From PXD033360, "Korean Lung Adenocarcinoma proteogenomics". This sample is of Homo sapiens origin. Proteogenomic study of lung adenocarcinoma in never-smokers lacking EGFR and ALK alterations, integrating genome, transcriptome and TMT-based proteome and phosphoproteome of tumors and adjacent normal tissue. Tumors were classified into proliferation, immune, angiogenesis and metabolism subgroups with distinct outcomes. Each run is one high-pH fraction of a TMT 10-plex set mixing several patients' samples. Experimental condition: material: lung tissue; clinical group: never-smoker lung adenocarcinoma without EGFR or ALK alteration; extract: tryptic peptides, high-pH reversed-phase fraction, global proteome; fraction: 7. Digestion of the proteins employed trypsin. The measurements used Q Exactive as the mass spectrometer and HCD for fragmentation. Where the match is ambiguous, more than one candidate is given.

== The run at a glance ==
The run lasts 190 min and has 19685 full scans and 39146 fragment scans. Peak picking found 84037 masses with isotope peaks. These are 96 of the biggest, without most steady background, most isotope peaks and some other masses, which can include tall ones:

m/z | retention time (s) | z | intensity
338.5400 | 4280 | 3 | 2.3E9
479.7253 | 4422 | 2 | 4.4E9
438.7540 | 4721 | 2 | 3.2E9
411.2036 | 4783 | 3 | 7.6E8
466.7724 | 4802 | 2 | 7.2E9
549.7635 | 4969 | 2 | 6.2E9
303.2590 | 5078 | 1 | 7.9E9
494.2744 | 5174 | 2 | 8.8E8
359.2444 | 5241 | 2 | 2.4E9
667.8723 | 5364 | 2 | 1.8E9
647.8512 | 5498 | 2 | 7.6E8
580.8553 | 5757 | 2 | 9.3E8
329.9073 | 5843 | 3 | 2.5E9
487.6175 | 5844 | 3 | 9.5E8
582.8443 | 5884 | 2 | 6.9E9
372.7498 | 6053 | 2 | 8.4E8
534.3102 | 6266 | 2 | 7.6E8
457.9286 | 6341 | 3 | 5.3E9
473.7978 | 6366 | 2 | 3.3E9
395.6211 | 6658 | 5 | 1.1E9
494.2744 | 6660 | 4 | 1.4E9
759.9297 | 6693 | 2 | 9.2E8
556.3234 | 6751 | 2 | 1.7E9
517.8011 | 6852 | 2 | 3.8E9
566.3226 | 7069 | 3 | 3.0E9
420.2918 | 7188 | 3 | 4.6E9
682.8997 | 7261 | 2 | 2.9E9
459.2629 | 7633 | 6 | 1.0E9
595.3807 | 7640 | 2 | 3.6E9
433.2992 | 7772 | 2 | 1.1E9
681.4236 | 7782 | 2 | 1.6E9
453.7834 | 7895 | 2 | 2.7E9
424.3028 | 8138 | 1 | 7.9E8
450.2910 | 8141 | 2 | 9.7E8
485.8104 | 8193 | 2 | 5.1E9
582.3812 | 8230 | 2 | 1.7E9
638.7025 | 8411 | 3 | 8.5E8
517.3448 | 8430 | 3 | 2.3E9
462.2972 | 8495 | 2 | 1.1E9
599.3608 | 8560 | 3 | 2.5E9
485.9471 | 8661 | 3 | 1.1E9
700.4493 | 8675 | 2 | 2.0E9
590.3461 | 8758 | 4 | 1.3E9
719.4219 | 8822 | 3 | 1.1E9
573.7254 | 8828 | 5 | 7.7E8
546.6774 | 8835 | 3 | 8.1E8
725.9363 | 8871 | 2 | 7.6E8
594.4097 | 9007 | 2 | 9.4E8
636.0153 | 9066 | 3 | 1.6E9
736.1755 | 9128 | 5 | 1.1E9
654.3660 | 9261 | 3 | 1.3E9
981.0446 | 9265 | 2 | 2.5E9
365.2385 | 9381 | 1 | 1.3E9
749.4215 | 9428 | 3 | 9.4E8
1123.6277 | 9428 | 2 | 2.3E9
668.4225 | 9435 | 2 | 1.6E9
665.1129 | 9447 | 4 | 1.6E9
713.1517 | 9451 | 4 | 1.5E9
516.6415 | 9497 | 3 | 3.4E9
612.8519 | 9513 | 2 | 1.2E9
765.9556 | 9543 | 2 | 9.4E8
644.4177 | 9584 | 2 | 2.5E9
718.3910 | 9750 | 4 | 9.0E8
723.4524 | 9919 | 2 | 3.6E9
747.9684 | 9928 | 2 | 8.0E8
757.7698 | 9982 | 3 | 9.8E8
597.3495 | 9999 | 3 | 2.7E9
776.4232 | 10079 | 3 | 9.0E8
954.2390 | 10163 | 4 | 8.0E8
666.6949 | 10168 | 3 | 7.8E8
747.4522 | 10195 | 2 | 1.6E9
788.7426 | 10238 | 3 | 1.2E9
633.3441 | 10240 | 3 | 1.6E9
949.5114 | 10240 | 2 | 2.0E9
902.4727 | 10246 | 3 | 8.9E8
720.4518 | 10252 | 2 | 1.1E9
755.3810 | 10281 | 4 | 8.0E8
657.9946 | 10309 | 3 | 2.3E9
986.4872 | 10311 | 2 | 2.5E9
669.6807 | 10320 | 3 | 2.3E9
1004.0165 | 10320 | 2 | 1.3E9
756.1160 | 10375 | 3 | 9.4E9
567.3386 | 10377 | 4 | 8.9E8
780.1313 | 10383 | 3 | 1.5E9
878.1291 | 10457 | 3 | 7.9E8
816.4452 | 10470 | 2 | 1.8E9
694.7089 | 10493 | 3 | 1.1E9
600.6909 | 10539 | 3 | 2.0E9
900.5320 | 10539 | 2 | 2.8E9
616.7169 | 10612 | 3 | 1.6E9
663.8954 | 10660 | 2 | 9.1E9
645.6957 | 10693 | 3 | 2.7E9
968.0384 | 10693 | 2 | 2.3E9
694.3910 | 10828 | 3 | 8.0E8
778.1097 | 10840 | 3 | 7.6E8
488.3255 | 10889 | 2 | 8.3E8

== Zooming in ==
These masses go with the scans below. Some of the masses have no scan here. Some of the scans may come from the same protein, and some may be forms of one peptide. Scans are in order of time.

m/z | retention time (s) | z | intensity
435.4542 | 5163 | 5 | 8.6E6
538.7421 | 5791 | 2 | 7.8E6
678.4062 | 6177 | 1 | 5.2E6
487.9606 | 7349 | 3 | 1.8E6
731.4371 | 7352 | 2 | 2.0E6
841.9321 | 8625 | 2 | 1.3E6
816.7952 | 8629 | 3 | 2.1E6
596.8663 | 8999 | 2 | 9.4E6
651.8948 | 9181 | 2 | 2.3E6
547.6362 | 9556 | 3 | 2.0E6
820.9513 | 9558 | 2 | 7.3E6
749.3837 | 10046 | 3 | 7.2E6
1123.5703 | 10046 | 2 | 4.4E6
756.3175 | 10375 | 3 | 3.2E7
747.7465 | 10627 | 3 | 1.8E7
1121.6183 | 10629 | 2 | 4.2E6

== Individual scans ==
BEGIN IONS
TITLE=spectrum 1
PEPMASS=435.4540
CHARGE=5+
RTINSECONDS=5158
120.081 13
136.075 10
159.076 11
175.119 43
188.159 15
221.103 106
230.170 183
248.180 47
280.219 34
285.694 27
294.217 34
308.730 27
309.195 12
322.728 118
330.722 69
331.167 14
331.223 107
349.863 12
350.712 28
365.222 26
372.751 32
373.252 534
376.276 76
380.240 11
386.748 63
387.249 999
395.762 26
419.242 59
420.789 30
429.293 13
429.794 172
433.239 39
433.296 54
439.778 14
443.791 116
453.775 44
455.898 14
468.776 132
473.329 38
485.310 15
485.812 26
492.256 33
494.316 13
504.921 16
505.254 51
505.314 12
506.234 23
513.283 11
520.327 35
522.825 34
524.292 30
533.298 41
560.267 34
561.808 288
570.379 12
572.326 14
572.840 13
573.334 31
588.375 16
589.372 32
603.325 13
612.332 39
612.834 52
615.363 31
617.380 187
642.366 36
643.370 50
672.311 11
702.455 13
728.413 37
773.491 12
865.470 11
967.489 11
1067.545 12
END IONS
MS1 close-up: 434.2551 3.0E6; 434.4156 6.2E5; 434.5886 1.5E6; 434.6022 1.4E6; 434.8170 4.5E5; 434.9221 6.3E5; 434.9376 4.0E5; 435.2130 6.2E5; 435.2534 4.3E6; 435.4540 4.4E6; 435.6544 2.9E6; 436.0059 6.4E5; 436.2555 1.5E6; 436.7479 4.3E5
Best candidate: [TMT6plex]-K[TMT6plex]GEITGEVHM[Oxidation]PSGK[TMT6plex] (90%)
Fragment annotation: b3++ = 387.249, y4 = 617.380, tag ion = 230.170, b2++ = 322.728, b4++ = 443.791, y1 = 376.276, y2 = 433.296, y3 = 520.327, b1++ = 294.217, b6++ = 522.825, b5-H2O++ = 485.310, b5++ = 494.316, y4++ = 309.195, b3 = 773.491

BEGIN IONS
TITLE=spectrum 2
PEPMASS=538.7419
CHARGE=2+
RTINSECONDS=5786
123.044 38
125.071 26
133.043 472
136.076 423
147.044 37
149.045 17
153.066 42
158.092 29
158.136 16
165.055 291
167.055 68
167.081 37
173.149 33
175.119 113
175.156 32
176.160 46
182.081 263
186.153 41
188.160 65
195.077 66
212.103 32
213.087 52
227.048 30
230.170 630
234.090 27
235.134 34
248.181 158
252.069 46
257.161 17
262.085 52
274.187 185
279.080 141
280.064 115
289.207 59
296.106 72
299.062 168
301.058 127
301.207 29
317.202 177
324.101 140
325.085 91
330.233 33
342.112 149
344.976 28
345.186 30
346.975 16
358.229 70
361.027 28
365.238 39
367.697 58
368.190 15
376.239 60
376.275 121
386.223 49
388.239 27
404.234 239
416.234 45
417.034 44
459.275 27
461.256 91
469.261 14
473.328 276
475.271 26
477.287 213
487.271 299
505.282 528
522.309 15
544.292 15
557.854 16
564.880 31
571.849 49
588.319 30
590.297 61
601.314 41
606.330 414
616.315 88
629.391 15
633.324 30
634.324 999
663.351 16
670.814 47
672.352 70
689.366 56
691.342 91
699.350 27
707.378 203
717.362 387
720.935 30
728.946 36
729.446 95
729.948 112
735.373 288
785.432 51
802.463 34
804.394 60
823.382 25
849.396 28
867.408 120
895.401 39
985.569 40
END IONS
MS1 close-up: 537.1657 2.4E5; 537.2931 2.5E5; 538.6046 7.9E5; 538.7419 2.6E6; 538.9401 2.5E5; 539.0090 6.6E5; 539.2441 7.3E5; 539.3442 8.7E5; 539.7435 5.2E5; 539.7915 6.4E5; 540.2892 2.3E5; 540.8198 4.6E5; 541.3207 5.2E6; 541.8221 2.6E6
Best candidate: [TMT6plex]-SSTETC[Carbamidomethyl]Y (99%)
Fragment annotation: b4 = 634.324, tag ion = 230.170, b3 = 505.282, immonium C(cam) = 133.043, immonium Y = 136.076, a4 = 606.330, b5-H2O = 717.362, b3-H2O = 487.271, b5 = 735.373, y1 = 182.081, b2 = 404.234, a3 = 477.287, a5 = 707.378, b1 = 317.202, y2 = 342.112, y2-H2O = 324.101, a6 = 867.408, b4-H2O = 616.315, a2 = 376.239, a1 = 289.207, b2-H2O = 386.223, b6 = 895.401

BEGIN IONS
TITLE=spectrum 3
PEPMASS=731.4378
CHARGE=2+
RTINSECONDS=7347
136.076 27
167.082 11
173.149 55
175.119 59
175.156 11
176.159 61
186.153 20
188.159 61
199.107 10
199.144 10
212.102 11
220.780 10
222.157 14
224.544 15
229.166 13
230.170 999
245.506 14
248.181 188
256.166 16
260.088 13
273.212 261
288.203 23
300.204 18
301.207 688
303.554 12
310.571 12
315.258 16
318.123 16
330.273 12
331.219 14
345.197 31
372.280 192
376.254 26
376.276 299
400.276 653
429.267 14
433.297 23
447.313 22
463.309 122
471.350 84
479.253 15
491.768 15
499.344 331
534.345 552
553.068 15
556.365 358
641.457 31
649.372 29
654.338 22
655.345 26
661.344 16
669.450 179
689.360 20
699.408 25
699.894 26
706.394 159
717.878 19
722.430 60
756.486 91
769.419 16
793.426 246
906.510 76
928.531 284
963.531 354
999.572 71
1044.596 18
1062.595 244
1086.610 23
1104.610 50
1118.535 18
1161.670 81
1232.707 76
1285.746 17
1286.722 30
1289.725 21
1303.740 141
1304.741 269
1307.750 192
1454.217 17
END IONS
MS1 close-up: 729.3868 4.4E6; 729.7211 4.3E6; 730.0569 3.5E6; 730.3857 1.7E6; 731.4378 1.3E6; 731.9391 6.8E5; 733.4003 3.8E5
Best candidate: [TMT6plex]-AVVGLSGDASK[TMT6plex] (99%)
Fragment annotation: tag ion = 230.170, b1 = 301.207, b2 = 400.276, y3 = 534.345, b4 = 556.365, y8 = 963.531, b3 = 499.344, y1 = 376.276, b8 = 928.531, a1 = 273.212, y6 = 793.426, y9 = 1062.595, a2 = 372.280, b5 = 669.450, y5 = 706.394, y2 = 463.309, b6 = 756.486, a3 = 471.350, y10 = 1161.670, y7 = 906.510, b9 = 999.572, precursor-H2O++ = 722.430, a5 = 641.457, y4 = 649.372, b10 = 1086.610, y9-H2O = 1044.596, int VVG = 256.166, int SGD = 260.088, int VV = 199.144

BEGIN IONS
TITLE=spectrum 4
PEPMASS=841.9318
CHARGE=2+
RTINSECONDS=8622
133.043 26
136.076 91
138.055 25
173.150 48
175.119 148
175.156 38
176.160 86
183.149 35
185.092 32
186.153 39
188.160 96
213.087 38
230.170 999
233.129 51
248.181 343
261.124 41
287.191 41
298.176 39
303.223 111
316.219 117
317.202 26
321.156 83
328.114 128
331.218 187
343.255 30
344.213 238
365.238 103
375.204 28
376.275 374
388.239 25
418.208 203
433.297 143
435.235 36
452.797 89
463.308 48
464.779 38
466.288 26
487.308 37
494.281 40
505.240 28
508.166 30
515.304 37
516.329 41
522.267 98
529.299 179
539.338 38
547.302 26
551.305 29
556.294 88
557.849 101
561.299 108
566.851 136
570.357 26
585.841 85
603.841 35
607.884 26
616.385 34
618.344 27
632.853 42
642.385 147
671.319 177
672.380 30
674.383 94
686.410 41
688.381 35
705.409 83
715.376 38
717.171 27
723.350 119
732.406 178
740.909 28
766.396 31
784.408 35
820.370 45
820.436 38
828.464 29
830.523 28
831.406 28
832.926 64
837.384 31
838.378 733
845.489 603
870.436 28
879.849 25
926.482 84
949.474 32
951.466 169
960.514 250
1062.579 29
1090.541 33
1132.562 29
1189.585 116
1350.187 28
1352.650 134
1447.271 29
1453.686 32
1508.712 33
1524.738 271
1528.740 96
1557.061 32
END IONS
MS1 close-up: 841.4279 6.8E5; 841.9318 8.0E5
Best candidate: [TMT6plex]-TYGGDDIPLSPYR (99%)
Fragment annotation: tag ion = 230.170, b6 = 838.378, y7 = 845.489, y8 = 960.514, y3-NH3 = 418.208, b1 = 331.218, y6 = 732.406, b7 = 951.466, y1 = 175.119, y12 = 1352.650, b5 = 723.350, y11 = 1189.585, a1 = 303.223, y4 = 522.267, immonium Y = 136.076, y2-NH3 = 321.156, precursor-H2O++ = 832.926, b6-H2O = 820.370, b2 = 494.281, int PLS = 298.176, y6-NH3 = 715.376, y3 = 435.235, y10 = 1132.562, b3 = 551.305, y7-NH3 = 828.464, y4-NH3 = 505.240, a2 = 466.288

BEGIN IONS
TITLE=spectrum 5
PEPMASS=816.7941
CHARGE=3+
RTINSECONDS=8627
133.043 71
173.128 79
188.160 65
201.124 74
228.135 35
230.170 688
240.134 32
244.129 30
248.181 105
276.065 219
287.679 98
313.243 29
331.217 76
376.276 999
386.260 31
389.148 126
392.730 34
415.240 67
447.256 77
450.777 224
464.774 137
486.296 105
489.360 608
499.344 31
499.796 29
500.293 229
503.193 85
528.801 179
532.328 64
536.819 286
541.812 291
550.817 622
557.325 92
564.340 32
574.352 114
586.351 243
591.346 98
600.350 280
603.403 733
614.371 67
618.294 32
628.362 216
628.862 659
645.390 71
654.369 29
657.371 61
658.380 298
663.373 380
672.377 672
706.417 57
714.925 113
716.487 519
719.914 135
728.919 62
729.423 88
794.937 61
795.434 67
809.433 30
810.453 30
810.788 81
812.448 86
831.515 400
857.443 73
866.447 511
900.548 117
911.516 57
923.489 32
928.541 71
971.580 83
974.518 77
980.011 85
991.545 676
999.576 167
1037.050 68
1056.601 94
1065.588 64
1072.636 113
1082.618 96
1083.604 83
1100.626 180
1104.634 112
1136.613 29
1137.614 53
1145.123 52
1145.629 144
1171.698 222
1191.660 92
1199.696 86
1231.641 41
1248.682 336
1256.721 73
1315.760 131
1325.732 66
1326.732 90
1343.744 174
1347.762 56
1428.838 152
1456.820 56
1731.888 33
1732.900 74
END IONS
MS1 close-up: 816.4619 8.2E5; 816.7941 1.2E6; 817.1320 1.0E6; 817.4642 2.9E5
Best candidate: [TMT6plex]-TSRAPSVATVGSIC[Carbamidomethyl]DLNLK[TMT6plex] via the M+1 peak (99%)
Fragment annotation: y1 = 376.276, y3 = 603.403, tag ion = 230.170, y6 = 991.545, b12++ = 672.377, b11++ = 628.862, b9++ = 550.817, y2 = 489.360, y4 = 716.487, b15++ = 866.447, y5 = 831.515, b12-H2O++ = 663.373, y9 = 1248.682, b9-H2O++ = 541.812, b10++ = 600.350, b8++ = 500.293, a10 = 1171.698, int C[Carbamidomethyl]D = 276.065, b4-NH3 = 628.362, b9 = 1100.626, b12 = 1343.744, b8 = 999.576, a13 = 1428.838, b7++ = 464.774, b13-H2O++ = 719.914, a12 = 1315.760, int IC[Carbamidomethyl]D = 389.148, a7 = 900.548, b3 = 574.352, a9 = 1072.636, y7 = 1104.634, b3++ = 287.679, b10-H2O++ = 591.346, b9-H2O = 1082.618, b3-NH3 = 557.325, y8 = 1191.660, b12-NH3 = 1326.732, b13++ M+1 = 729.423, b10 = 1199.696, b6-NH3 = 812.448, int C[Carbamidomethyl]DLN = 503.193, b17++ = 980.011, b9-NH3 = 1083.604, a8 = 971.580, precursor-NH3+++ = 810.788, int TV-CO = 173.128, y6-NH3 = 974.518, b1 = 331.217, b15 M+1 = 1732.900, int TV = 201.124, b15-H2O++ = 857.443, b11 = 1256.721, b4 = 645.390, immonium C(cam) = 133.043, b7 = 928.541, b6++ = 415.240, b12-H2O = 1325.732, b13++ = 728.919, b7-NH3 = 911.516, y10 = 1347.762, b13 = 1456.820, int LN = 228.135, b15 = 1731.888, int VGS = 244.129, precursor-H2O+++ = 810.453

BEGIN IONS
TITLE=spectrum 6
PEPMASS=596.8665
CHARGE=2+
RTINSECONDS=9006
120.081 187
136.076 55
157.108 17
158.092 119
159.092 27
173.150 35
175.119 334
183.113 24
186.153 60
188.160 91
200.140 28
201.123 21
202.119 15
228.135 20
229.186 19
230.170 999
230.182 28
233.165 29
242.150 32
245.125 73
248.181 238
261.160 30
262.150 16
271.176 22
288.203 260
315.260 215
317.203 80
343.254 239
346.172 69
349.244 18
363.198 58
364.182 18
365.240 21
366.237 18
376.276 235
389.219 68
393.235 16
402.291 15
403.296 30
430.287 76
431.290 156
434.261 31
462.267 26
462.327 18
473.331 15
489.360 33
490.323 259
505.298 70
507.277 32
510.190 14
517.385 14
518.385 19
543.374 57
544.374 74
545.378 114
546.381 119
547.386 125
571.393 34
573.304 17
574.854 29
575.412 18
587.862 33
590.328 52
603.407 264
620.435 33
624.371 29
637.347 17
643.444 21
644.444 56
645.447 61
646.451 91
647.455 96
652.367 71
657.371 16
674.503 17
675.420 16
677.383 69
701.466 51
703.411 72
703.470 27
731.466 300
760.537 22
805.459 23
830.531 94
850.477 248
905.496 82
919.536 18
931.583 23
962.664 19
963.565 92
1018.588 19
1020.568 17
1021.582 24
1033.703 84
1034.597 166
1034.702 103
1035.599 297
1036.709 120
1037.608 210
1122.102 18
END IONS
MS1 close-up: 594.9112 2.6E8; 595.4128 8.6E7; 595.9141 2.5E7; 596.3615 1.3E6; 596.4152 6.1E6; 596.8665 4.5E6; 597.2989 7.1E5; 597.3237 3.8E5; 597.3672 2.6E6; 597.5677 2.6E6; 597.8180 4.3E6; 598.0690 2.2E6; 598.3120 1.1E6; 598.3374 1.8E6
Best candidate: [TMT6plex]-IFLQVTSR (99%)
Fragment annotation: tag ion = 230.170, y1 = 175.119, b4 = 731.466, b3 = 603.407, b2 = 490.323, y7 = 850.477, b1 = 343.254, a1 = 315.260, immonium F = 120.081, y1-NH3 = 158.092, b5 = 830.531, y2-NH3 = 245.125, y6 = 703.411, y3-NH3 = 346.172, int FLQ = 389.219, y3 = 363.198, y5 = 590.328, precursor-H2O++ = 587.862, a4 = 703.470, y4 = 462.267, b6 = 931.583, a2 = 462.327, a3 = 575.412, y1-H2O = 157.108, y5-NH3 = 573.304, y2 = 262.150

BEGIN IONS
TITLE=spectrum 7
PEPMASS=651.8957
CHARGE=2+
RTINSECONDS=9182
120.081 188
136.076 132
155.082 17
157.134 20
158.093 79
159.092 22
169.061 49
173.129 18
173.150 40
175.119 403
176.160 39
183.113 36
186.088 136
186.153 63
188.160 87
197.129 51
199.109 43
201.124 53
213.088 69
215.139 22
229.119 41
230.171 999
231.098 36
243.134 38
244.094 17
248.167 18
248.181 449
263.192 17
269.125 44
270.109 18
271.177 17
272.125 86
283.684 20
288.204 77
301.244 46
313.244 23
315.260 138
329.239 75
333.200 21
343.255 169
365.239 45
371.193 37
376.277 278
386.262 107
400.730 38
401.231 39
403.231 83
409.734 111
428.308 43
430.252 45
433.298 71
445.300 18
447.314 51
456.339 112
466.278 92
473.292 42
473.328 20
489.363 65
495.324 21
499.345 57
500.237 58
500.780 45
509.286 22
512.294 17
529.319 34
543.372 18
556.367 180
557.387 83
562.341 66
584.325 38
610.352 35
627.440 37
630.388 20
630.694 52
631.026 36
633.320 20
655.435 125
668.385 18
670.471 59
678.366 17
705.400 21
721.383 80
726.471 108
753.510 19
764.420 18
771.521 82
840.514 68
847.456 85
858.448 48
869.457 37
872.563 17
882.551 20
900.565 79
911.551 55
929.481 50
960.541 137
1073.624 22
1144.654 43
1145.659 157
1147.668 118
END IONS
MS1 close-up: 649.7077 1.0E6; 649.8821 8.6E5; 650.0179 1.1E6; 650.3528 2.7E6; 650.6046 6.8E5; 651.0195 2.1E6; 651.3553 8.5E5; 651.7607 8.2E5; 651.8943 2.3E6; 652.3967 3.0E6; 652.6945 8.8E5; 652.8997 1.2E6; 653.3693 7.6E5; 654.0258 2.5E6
Best candidate: [TMT6plex]-ILTLTEVER (99%)
Fragment annotation: tag ion = 230.171, y1 = 175.119, b1 = 343.255, a1 = 315.260, y8 = 960.541, b2 = 456.339, y7 = 847.456, y3 = 403.231, b3 = 557.387, b5 = 771.521, b6 = 900.565, y1-NH3 = 158.093, b4 = 670.471, b6-H2O = 882.551, y5 = 633.320, b5-H2O = 753.510, a6 = 872.563

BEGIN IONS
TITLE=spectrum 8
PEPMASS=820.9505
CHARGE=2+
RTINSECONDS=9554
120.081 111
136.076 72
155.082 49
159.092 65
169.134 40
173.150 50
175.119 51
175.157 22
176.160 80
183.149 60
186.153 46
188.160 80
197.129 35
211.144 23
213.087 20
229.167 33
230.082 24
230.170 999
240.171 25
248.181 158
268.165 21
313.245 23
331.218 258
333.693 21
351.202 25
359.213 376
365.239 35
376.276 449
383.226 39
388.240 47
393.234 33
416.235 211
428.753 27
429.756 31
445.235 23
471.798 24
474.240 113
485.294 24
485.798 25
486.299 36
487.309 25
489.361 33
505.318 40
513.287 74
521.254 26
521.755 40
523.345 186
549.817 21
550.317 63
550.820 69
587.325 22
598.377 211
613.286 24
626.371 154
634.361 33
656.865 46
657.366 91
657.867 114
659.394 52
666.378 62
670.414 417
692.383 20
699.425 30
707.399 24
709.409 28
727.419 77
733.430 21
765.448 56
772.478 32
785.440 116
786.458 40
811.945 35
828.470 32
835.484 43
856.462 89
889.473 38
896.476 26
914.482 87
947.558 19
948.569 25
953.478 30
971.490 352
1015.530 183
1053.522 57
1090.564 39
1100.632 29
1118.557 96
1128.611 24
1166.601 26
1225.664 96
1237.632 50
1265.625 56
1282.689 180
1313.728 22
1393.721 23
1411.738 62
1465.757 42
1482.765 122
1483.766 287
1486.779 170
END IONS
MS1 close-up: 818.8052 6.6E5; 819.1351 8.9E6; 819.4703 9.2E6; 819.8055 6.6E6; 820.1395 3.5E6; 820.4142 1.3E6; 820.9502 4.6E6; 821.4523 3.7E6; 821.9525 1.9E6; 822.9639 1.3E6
Best candidate: [TMT6plex]-EGPITEDFFK[TMT6plex] (99%)
Fragment annotation: tag ion = 230.170, y1 = 376.276, y3 = 670.414, b1 = 359.213, b7 = 971.490, a1 = 331.218, b2 = 416.235, a4 = 598.377, y2 = 523.345, y6 = 1015.530, y9 = 1282.689, b4 = 626.371, y4 = 785.440, immonium F = 120.081, b8 = 1118.557, y8 = 1225.664, b6 = 856.462, y5 = 914.482, b5 = 727.419, b3 = 513.287, int PI-CO = 183.149, b9 = 1265.625, a9 = 1237.632, int GP = 155.082, a2 = 388.240, a8 = 1090.564, precursor-H2O++ = 811.945, a6 = 828.470, b7-H2O = 953.478, a5 = 699.425, b5-H2O = 709.409, y5-H2O = 896.476, a3 = 485.294, y7 = 1128.611, int PI = 211.144, int GPI = 268.165

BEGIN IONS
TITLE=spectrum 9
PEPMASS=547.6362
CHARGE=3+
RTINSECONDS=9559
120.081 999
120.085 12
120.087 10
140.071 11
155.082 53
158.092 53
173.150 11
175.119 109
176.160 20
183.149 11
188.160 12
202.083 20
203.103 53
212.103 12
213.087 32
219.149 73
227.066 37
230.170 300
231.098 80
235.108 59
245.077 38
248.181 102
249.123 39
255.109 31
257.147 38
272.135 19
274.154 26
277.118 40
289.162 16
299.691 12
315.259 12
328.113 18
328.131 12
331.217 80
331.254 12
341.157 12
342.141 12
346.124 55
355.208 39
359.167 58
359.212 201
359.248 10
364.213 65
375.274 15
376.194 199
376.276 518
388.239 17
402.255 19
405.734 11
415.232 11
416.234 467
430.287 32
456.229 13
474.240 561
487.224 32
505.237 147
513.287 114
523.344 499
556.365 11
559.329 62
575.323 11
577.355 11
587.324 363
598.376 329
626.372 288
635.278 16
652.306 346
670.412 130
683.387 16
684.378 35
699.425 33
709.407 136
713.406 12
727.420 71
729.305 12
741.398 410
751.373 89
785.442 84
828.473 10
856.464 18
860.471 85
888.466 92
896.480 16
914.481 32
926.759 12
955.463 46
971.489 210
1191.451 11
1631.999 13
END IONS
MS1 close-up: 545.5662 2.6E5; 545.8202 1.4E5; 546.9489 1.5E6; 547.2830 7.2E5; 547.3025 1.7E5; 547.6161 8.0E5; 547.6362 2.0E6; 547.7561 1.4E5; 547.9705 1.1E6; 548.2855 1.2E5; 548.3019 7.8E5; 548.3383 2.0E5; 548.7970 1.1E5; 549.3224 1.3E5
Same neutral mass as scan 8, in a different charge state and at about the same time. Shared peaks include scan 8's b5, b6, b7, y1, y2, y3, y4 and y5.
Best candidate: [TMT6plex]-EGPITEDFFK[TMT6plex] (99%)
Fragment annotation: immonium F = 120.081, y1 = 376.276, y2 = 523.344, b2 = 416.234, a4 = 598.376, tag ion = 230.170, b4 = 626.372, b7 = 971.489, b1 = 359.212, b5-H2O = 709.407, y3 = 670.412, b3 = 513.287, y4 = 785.442, int TE = 231.098, a1 = 331.217, b5 = 727.420, int TED = 346.124, int GP = 155.082, int TE-CO = 203.103, int ED = 245.077, int ED-H2O = 227.066, a5 = 699.425, int TE-H2O = 213.087, y5 = 914.481, int TED-H2O = 328.113, b6 = 856.464, a2 = 388.239, y5-H2O = 896.480, y1-NH3 = 359.248, a6 = 828.473
Probably co-isolated: [TMT6plex]-EDLPGFVFESNR, 3+, precursor 546.95. Ions: y1 = 175.119, y2 = 289.162, y3 = 376.194, b2 = 474.240, y4 = 505.237, b3 = 587.324, y5 = 652.306, b4 = 684.378, b5 = 741.398, y6 = 751.373, b6 = 888.466, y8 = 955.463

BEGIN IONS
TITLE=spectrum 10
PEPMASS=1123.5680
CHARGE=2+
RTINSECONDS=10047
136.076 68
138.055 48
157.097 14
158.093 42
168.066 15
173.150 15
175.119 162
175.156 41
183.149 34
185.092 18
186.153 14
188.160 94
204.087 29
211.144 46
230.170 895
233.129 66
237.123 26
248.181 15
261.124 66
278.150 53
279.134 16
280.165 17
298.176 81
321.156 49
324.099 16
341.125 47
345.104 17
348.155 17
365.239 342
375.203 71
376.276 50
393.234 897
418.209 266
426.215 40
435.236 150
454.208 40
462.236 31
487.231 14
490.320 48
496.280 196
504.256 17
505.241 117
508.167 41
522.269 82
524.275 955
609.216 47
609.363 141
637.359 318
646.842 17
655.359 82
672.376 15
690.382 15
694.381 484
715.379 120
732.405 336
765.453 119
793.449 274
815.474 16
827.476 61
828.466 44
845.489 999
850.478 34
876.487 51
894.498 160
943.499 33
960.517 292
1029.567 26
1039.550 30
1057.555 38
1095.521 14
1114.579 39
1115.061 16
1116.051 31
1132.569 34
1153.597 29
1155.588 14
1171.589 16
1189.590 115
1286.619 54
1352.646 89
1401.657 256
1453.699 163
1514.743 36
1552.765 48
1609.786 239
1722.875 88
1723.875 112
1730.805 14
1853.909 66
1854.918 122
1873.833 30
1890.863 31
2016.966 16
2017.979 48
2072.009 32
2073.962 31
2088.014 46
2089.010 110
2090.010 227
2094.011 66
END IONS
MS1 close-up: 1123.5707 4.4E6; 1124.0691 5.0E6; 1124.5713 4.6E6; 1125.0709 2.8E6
Compared with scan 4, this peptide measures about 563.27 Da heavier. Recurring here: scan 4's y3, y4, y6, y7, y8, y10, y11 and y12. Moved by the same mass: scan 4's b1 to 894.498 (b6 here), b2 to 1057.555 (b7 here), b3 to 1114.579 (b8 here), b5 to 1286.619 (b10 here), b6 to 1401.657 (b11 here).
Best candidate: [TMT6plex]-YMIGVTYGGDDIPLSPYR (99%)
Fragment annotation: y7 = 845.489, b2 = 524.275, b1 = 393.234, tag ion = 230.170, b4 = 694.381, a1 = 365.239, y6 = 732.405, b3 = 637.359, y8 = 960.517, b5 = 793.449, y3-NH3 = 418.209, b11 = 1401.657, y15 = 1609.786, a2 = 496.280, y13 = 1453.699, y1 = 175.119, b6 = 894.498, y3 = 435.236, a3 = 609.363, y17 M+1 = 1854.918, y6-NH3 = 715.379, a5 = 765.453, y4-NH3 = 505.241, y11 = 1189.590, y16 M+1 = 1723.875, y12 = 1352.646, y16 = 1722.875, y4 = 522.269, int PLS = 298.176, immonium Y = 136.076, y17 = 1853.909, int PY = 261.124, int PY-CO = 233.129, y7-H2O = 827.476, b10 = 1286.619, b6-H2O = 876.487, y2-NH3 = 321.156, y14 = 1552.765, int IP = 211.144, y7-NH3 = 828.466, y1-NH3 = 158.093, b8 = 1114.579, b7 = 1057.555, b12 = 1514.743, y10 = 1132.569, int IP-CO = 183.149, b7-H2O = 1039.550, b9-H2O = 1153.597, a7 = 1029.567, int SP = 185.092, int GGDD = 345.104, int PLS-H2O = 280.165, int SPY = 348.155, y4-H2O = 504.256, precursor-NH3++ = 1115.061, int GV = 157.097

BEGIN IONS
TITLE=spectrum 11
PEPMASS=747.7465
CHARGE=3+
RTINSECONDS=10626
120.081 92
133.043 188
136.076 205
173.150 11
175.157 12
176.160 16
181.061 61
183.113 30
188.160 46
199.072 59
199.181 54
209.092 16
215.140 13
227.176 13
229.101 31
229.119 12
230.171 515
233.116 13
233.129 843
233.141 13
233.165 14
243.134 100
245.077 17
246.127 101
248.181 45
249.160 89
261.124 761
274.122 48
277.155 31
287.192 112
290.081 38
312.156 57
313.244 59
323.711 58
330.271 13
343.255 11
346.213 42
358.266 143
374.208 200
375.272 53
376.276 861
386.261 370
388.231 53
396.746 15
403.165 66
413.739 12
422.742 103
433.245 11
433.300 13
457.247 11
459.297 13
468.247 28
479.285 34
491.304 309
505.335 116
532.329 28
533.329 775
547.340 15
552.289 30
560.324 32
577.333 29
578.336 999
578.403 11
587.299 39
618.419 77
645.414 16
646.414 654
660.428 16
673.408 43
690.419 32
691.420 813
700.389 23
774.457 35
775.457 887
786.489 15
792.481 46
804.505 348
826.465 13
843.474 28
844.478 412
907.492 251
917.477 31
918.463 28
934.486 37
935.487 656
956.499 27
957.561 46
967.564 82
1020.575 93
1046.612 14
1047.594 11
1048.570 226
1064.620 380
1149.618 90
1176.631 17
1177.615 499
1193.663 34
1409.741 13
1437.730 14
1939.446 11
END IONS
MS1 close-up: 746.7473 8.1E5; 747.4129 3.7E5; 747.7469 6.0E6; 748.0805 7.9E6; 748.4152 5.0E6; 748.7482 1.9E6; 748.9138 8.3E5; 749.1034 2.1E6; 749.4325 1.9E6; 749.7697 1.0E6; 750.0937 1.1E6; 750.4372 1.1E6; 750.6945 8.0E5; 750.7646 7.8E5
Best candidate: [TMT6plex]-GVFLEC[Carbamidomethyl]LEPYILSDK[TMT6plex] (99%)
Fragment annotation: y3 = 578.336, b5 = 775.457, y1 = 376.276, int PY-CO = 233.129, y4 = 691.420, b3 = 533.329, int PY = 261.124, b6 = 935.487, b4 = 646.414, tag ion = 230.171, b8 = 1177.615, y7 = 1064.620, b2 = 386.261, y5 = 804.505, y2 = 491.304, a6 = 907.492, b7 = 1048.570, immonium Y = 136.076, int PYI = 374.208, immonium C(cam) = 133.043, a2 = 358.266, a3 = 505.335, b1 = 287.192, int C[Carbamidomethyl]L-CO = 246.127, int LE = 243.134, a7 = 1020.575, immonium F = 120.081, a8 = 1149.618, int YI-CO = 249.160, y6 = 967.564, a4 = 618.419, int LEC[Carbamidomethyl] = 403.165, int IL-CO = 199.181, int C[Carbamidomethyl]L = 274.122, y4-H2O = 673.408, y4++ = 346.213, int EC[Carbamidomethyl] = 290.081, y8 = 1193.663, y3-H2O = 560.324, int YI = 277.155, b6-H2O = 917.477, y8-NH3 = 1176.631, y5-H2O = 786.489, b10 = 1437.730, y7-H2O = 1046.612, int IL = 227.176, a10 = 1409.741, int LE-CO = 215.140, y7-NH3 = 1047.594

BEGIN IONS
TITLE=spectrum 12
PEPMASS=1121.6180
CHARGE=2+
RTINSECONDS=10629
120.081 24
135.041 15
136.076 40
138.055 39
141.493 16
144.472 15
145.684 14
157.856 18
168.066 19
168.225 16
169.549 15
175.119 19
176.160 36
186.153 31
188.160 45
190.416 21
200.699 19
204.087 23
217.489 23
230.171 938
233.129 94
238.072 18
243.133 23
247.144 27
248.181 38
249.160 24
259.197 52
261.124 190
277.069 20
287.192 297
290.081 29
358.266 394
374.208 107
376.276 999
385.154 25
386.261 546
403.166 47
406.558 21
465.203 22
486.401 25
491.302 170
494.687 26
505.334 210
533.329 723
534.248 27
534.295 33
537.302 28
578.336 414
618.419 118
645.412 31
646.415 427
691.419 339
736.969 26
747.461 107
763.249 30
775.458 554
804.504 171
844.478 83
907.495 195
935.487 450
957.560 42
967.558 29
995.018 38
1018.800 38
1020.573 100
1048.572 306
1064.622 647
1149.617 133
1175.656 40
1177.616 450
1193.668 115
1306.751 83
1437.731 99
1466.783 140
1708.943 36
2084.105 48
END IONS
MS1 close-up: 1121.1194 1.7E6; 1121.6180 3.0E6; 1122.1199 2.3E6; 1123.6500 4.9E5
Best candidate: [TMT6plex]-GVFLEC[Carbamidomethyl]LEPYILSDK[TMT6plex] via the M+1 peak (99%)
Fragment annotation: y1 = 376.276, tag ion = 230.171, b3 = 533.329, y7 = 1064.622, b5 = 775.458, b2 = 386.261, b8 = 1177.616, b6 = 935.487, b4 = 646.415, y3 = 578.336, a2 = 358.266, y4 = 691.419, b7 = 1048.572, b1 = 287.192, a3 = 505.334, a6 = 907.495, int PY = 261.124, y5 = 804.504, y2 = 491.302, y10 = 1466.783, a8 = 1149.617, a4 = 618.419, y8 = 1193.668, int PYI = 374.208, a5 = 747.461, a7 = 1020.573, b10 = 1437.731, int PY-CO = 233.129, y9 = 1306.751, a1 = 259.197, int LEC[Carbamidomethyl] = 403.166, immonium Y = 136.076, y8-H2O = 1175.656, int EC[Carbamidomethyl] = 290.081, int VF = 247.144, int LEC[Carbamidomethyl]-H2O = 385.154, immonium F = 120.081, int LE = 243.133

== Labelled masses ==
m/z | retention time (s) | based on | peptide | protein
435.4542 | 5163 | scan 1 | [TMT6plex]-K[TMT6plex]GEITGEVHM[Oxidation]PSGK[TMT6plex] | FLNB
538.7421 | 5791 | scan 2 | [TMT6plex]-SSTETC[Carbamidomethyl]Y | FLNB
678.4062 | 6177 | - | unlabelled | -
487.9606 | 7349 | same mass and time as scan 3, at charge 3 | [TMT6plex]-AVVGLSGDASK[TMT6plex] | VPS8
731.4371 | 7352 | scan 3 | [TMT6plex]-AVVGLSGDASK[TMT6plex] | VPS8
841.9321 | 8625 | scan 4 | [TMT6plex]-TYGGDDIPLSPYR | FLNB
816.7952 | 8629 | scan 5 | [TMT6plex]-TSRAPSVATVGSIC[Carbamidomethyl]DLNLK[TMT6plex] via the M+1 peak | FLNB
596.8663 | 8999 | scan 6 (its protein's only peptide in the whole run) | [TMT6plex]-IFLQVTSR | TBCC (rests on one peptide)
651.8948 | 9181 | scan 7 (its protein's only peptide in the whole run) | [TMT6plex]-ILTLTEVER | MARF1 (rests on one peptide)
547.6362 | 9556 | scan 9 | [TMT6plex]-EGPITEDFFK[TMT6plex] | COG6
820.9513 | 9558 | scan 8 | [TMT6plex]-EGPITEDFFK[TMT6plex] | COG6
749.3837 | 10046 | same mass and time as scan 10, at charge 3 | [TMT6plex]-YMIGVTYGGDDIPLSPYR | FLNB
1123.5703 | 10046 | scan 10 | [TMT6plex]-YMIGVTYGGDDIPLSPYR | FLNB
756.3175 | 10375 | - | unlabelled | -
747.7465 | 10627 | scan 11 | [TMT6plex]-GVFLEC[Carbamidomethyl]LEPYILSDK[TMT6plex] | VPS8
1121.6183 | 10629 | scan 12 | [TMT6plex]-GVFLEC[Carbamidomethyl]LEPYILSDK[TMT6plex] via the M+1 peak | VPS8

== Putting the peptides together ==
- Scans 1, 2, 4, 5 and 10: 5 peptides of Filamin-B (FLNB, O75369). These scans cover residues 1588-1605, 1757-1770, 2102-2120 and 2496-2502 of its 2602 residues.
- Scans 3, 11 and 12: 2 peptides of Vacuolar protein sorting-associated protein 8 homolog (VPS8, Q8N3P4). These scans cover residues 530-540 and 613-627 of its 1428 residues.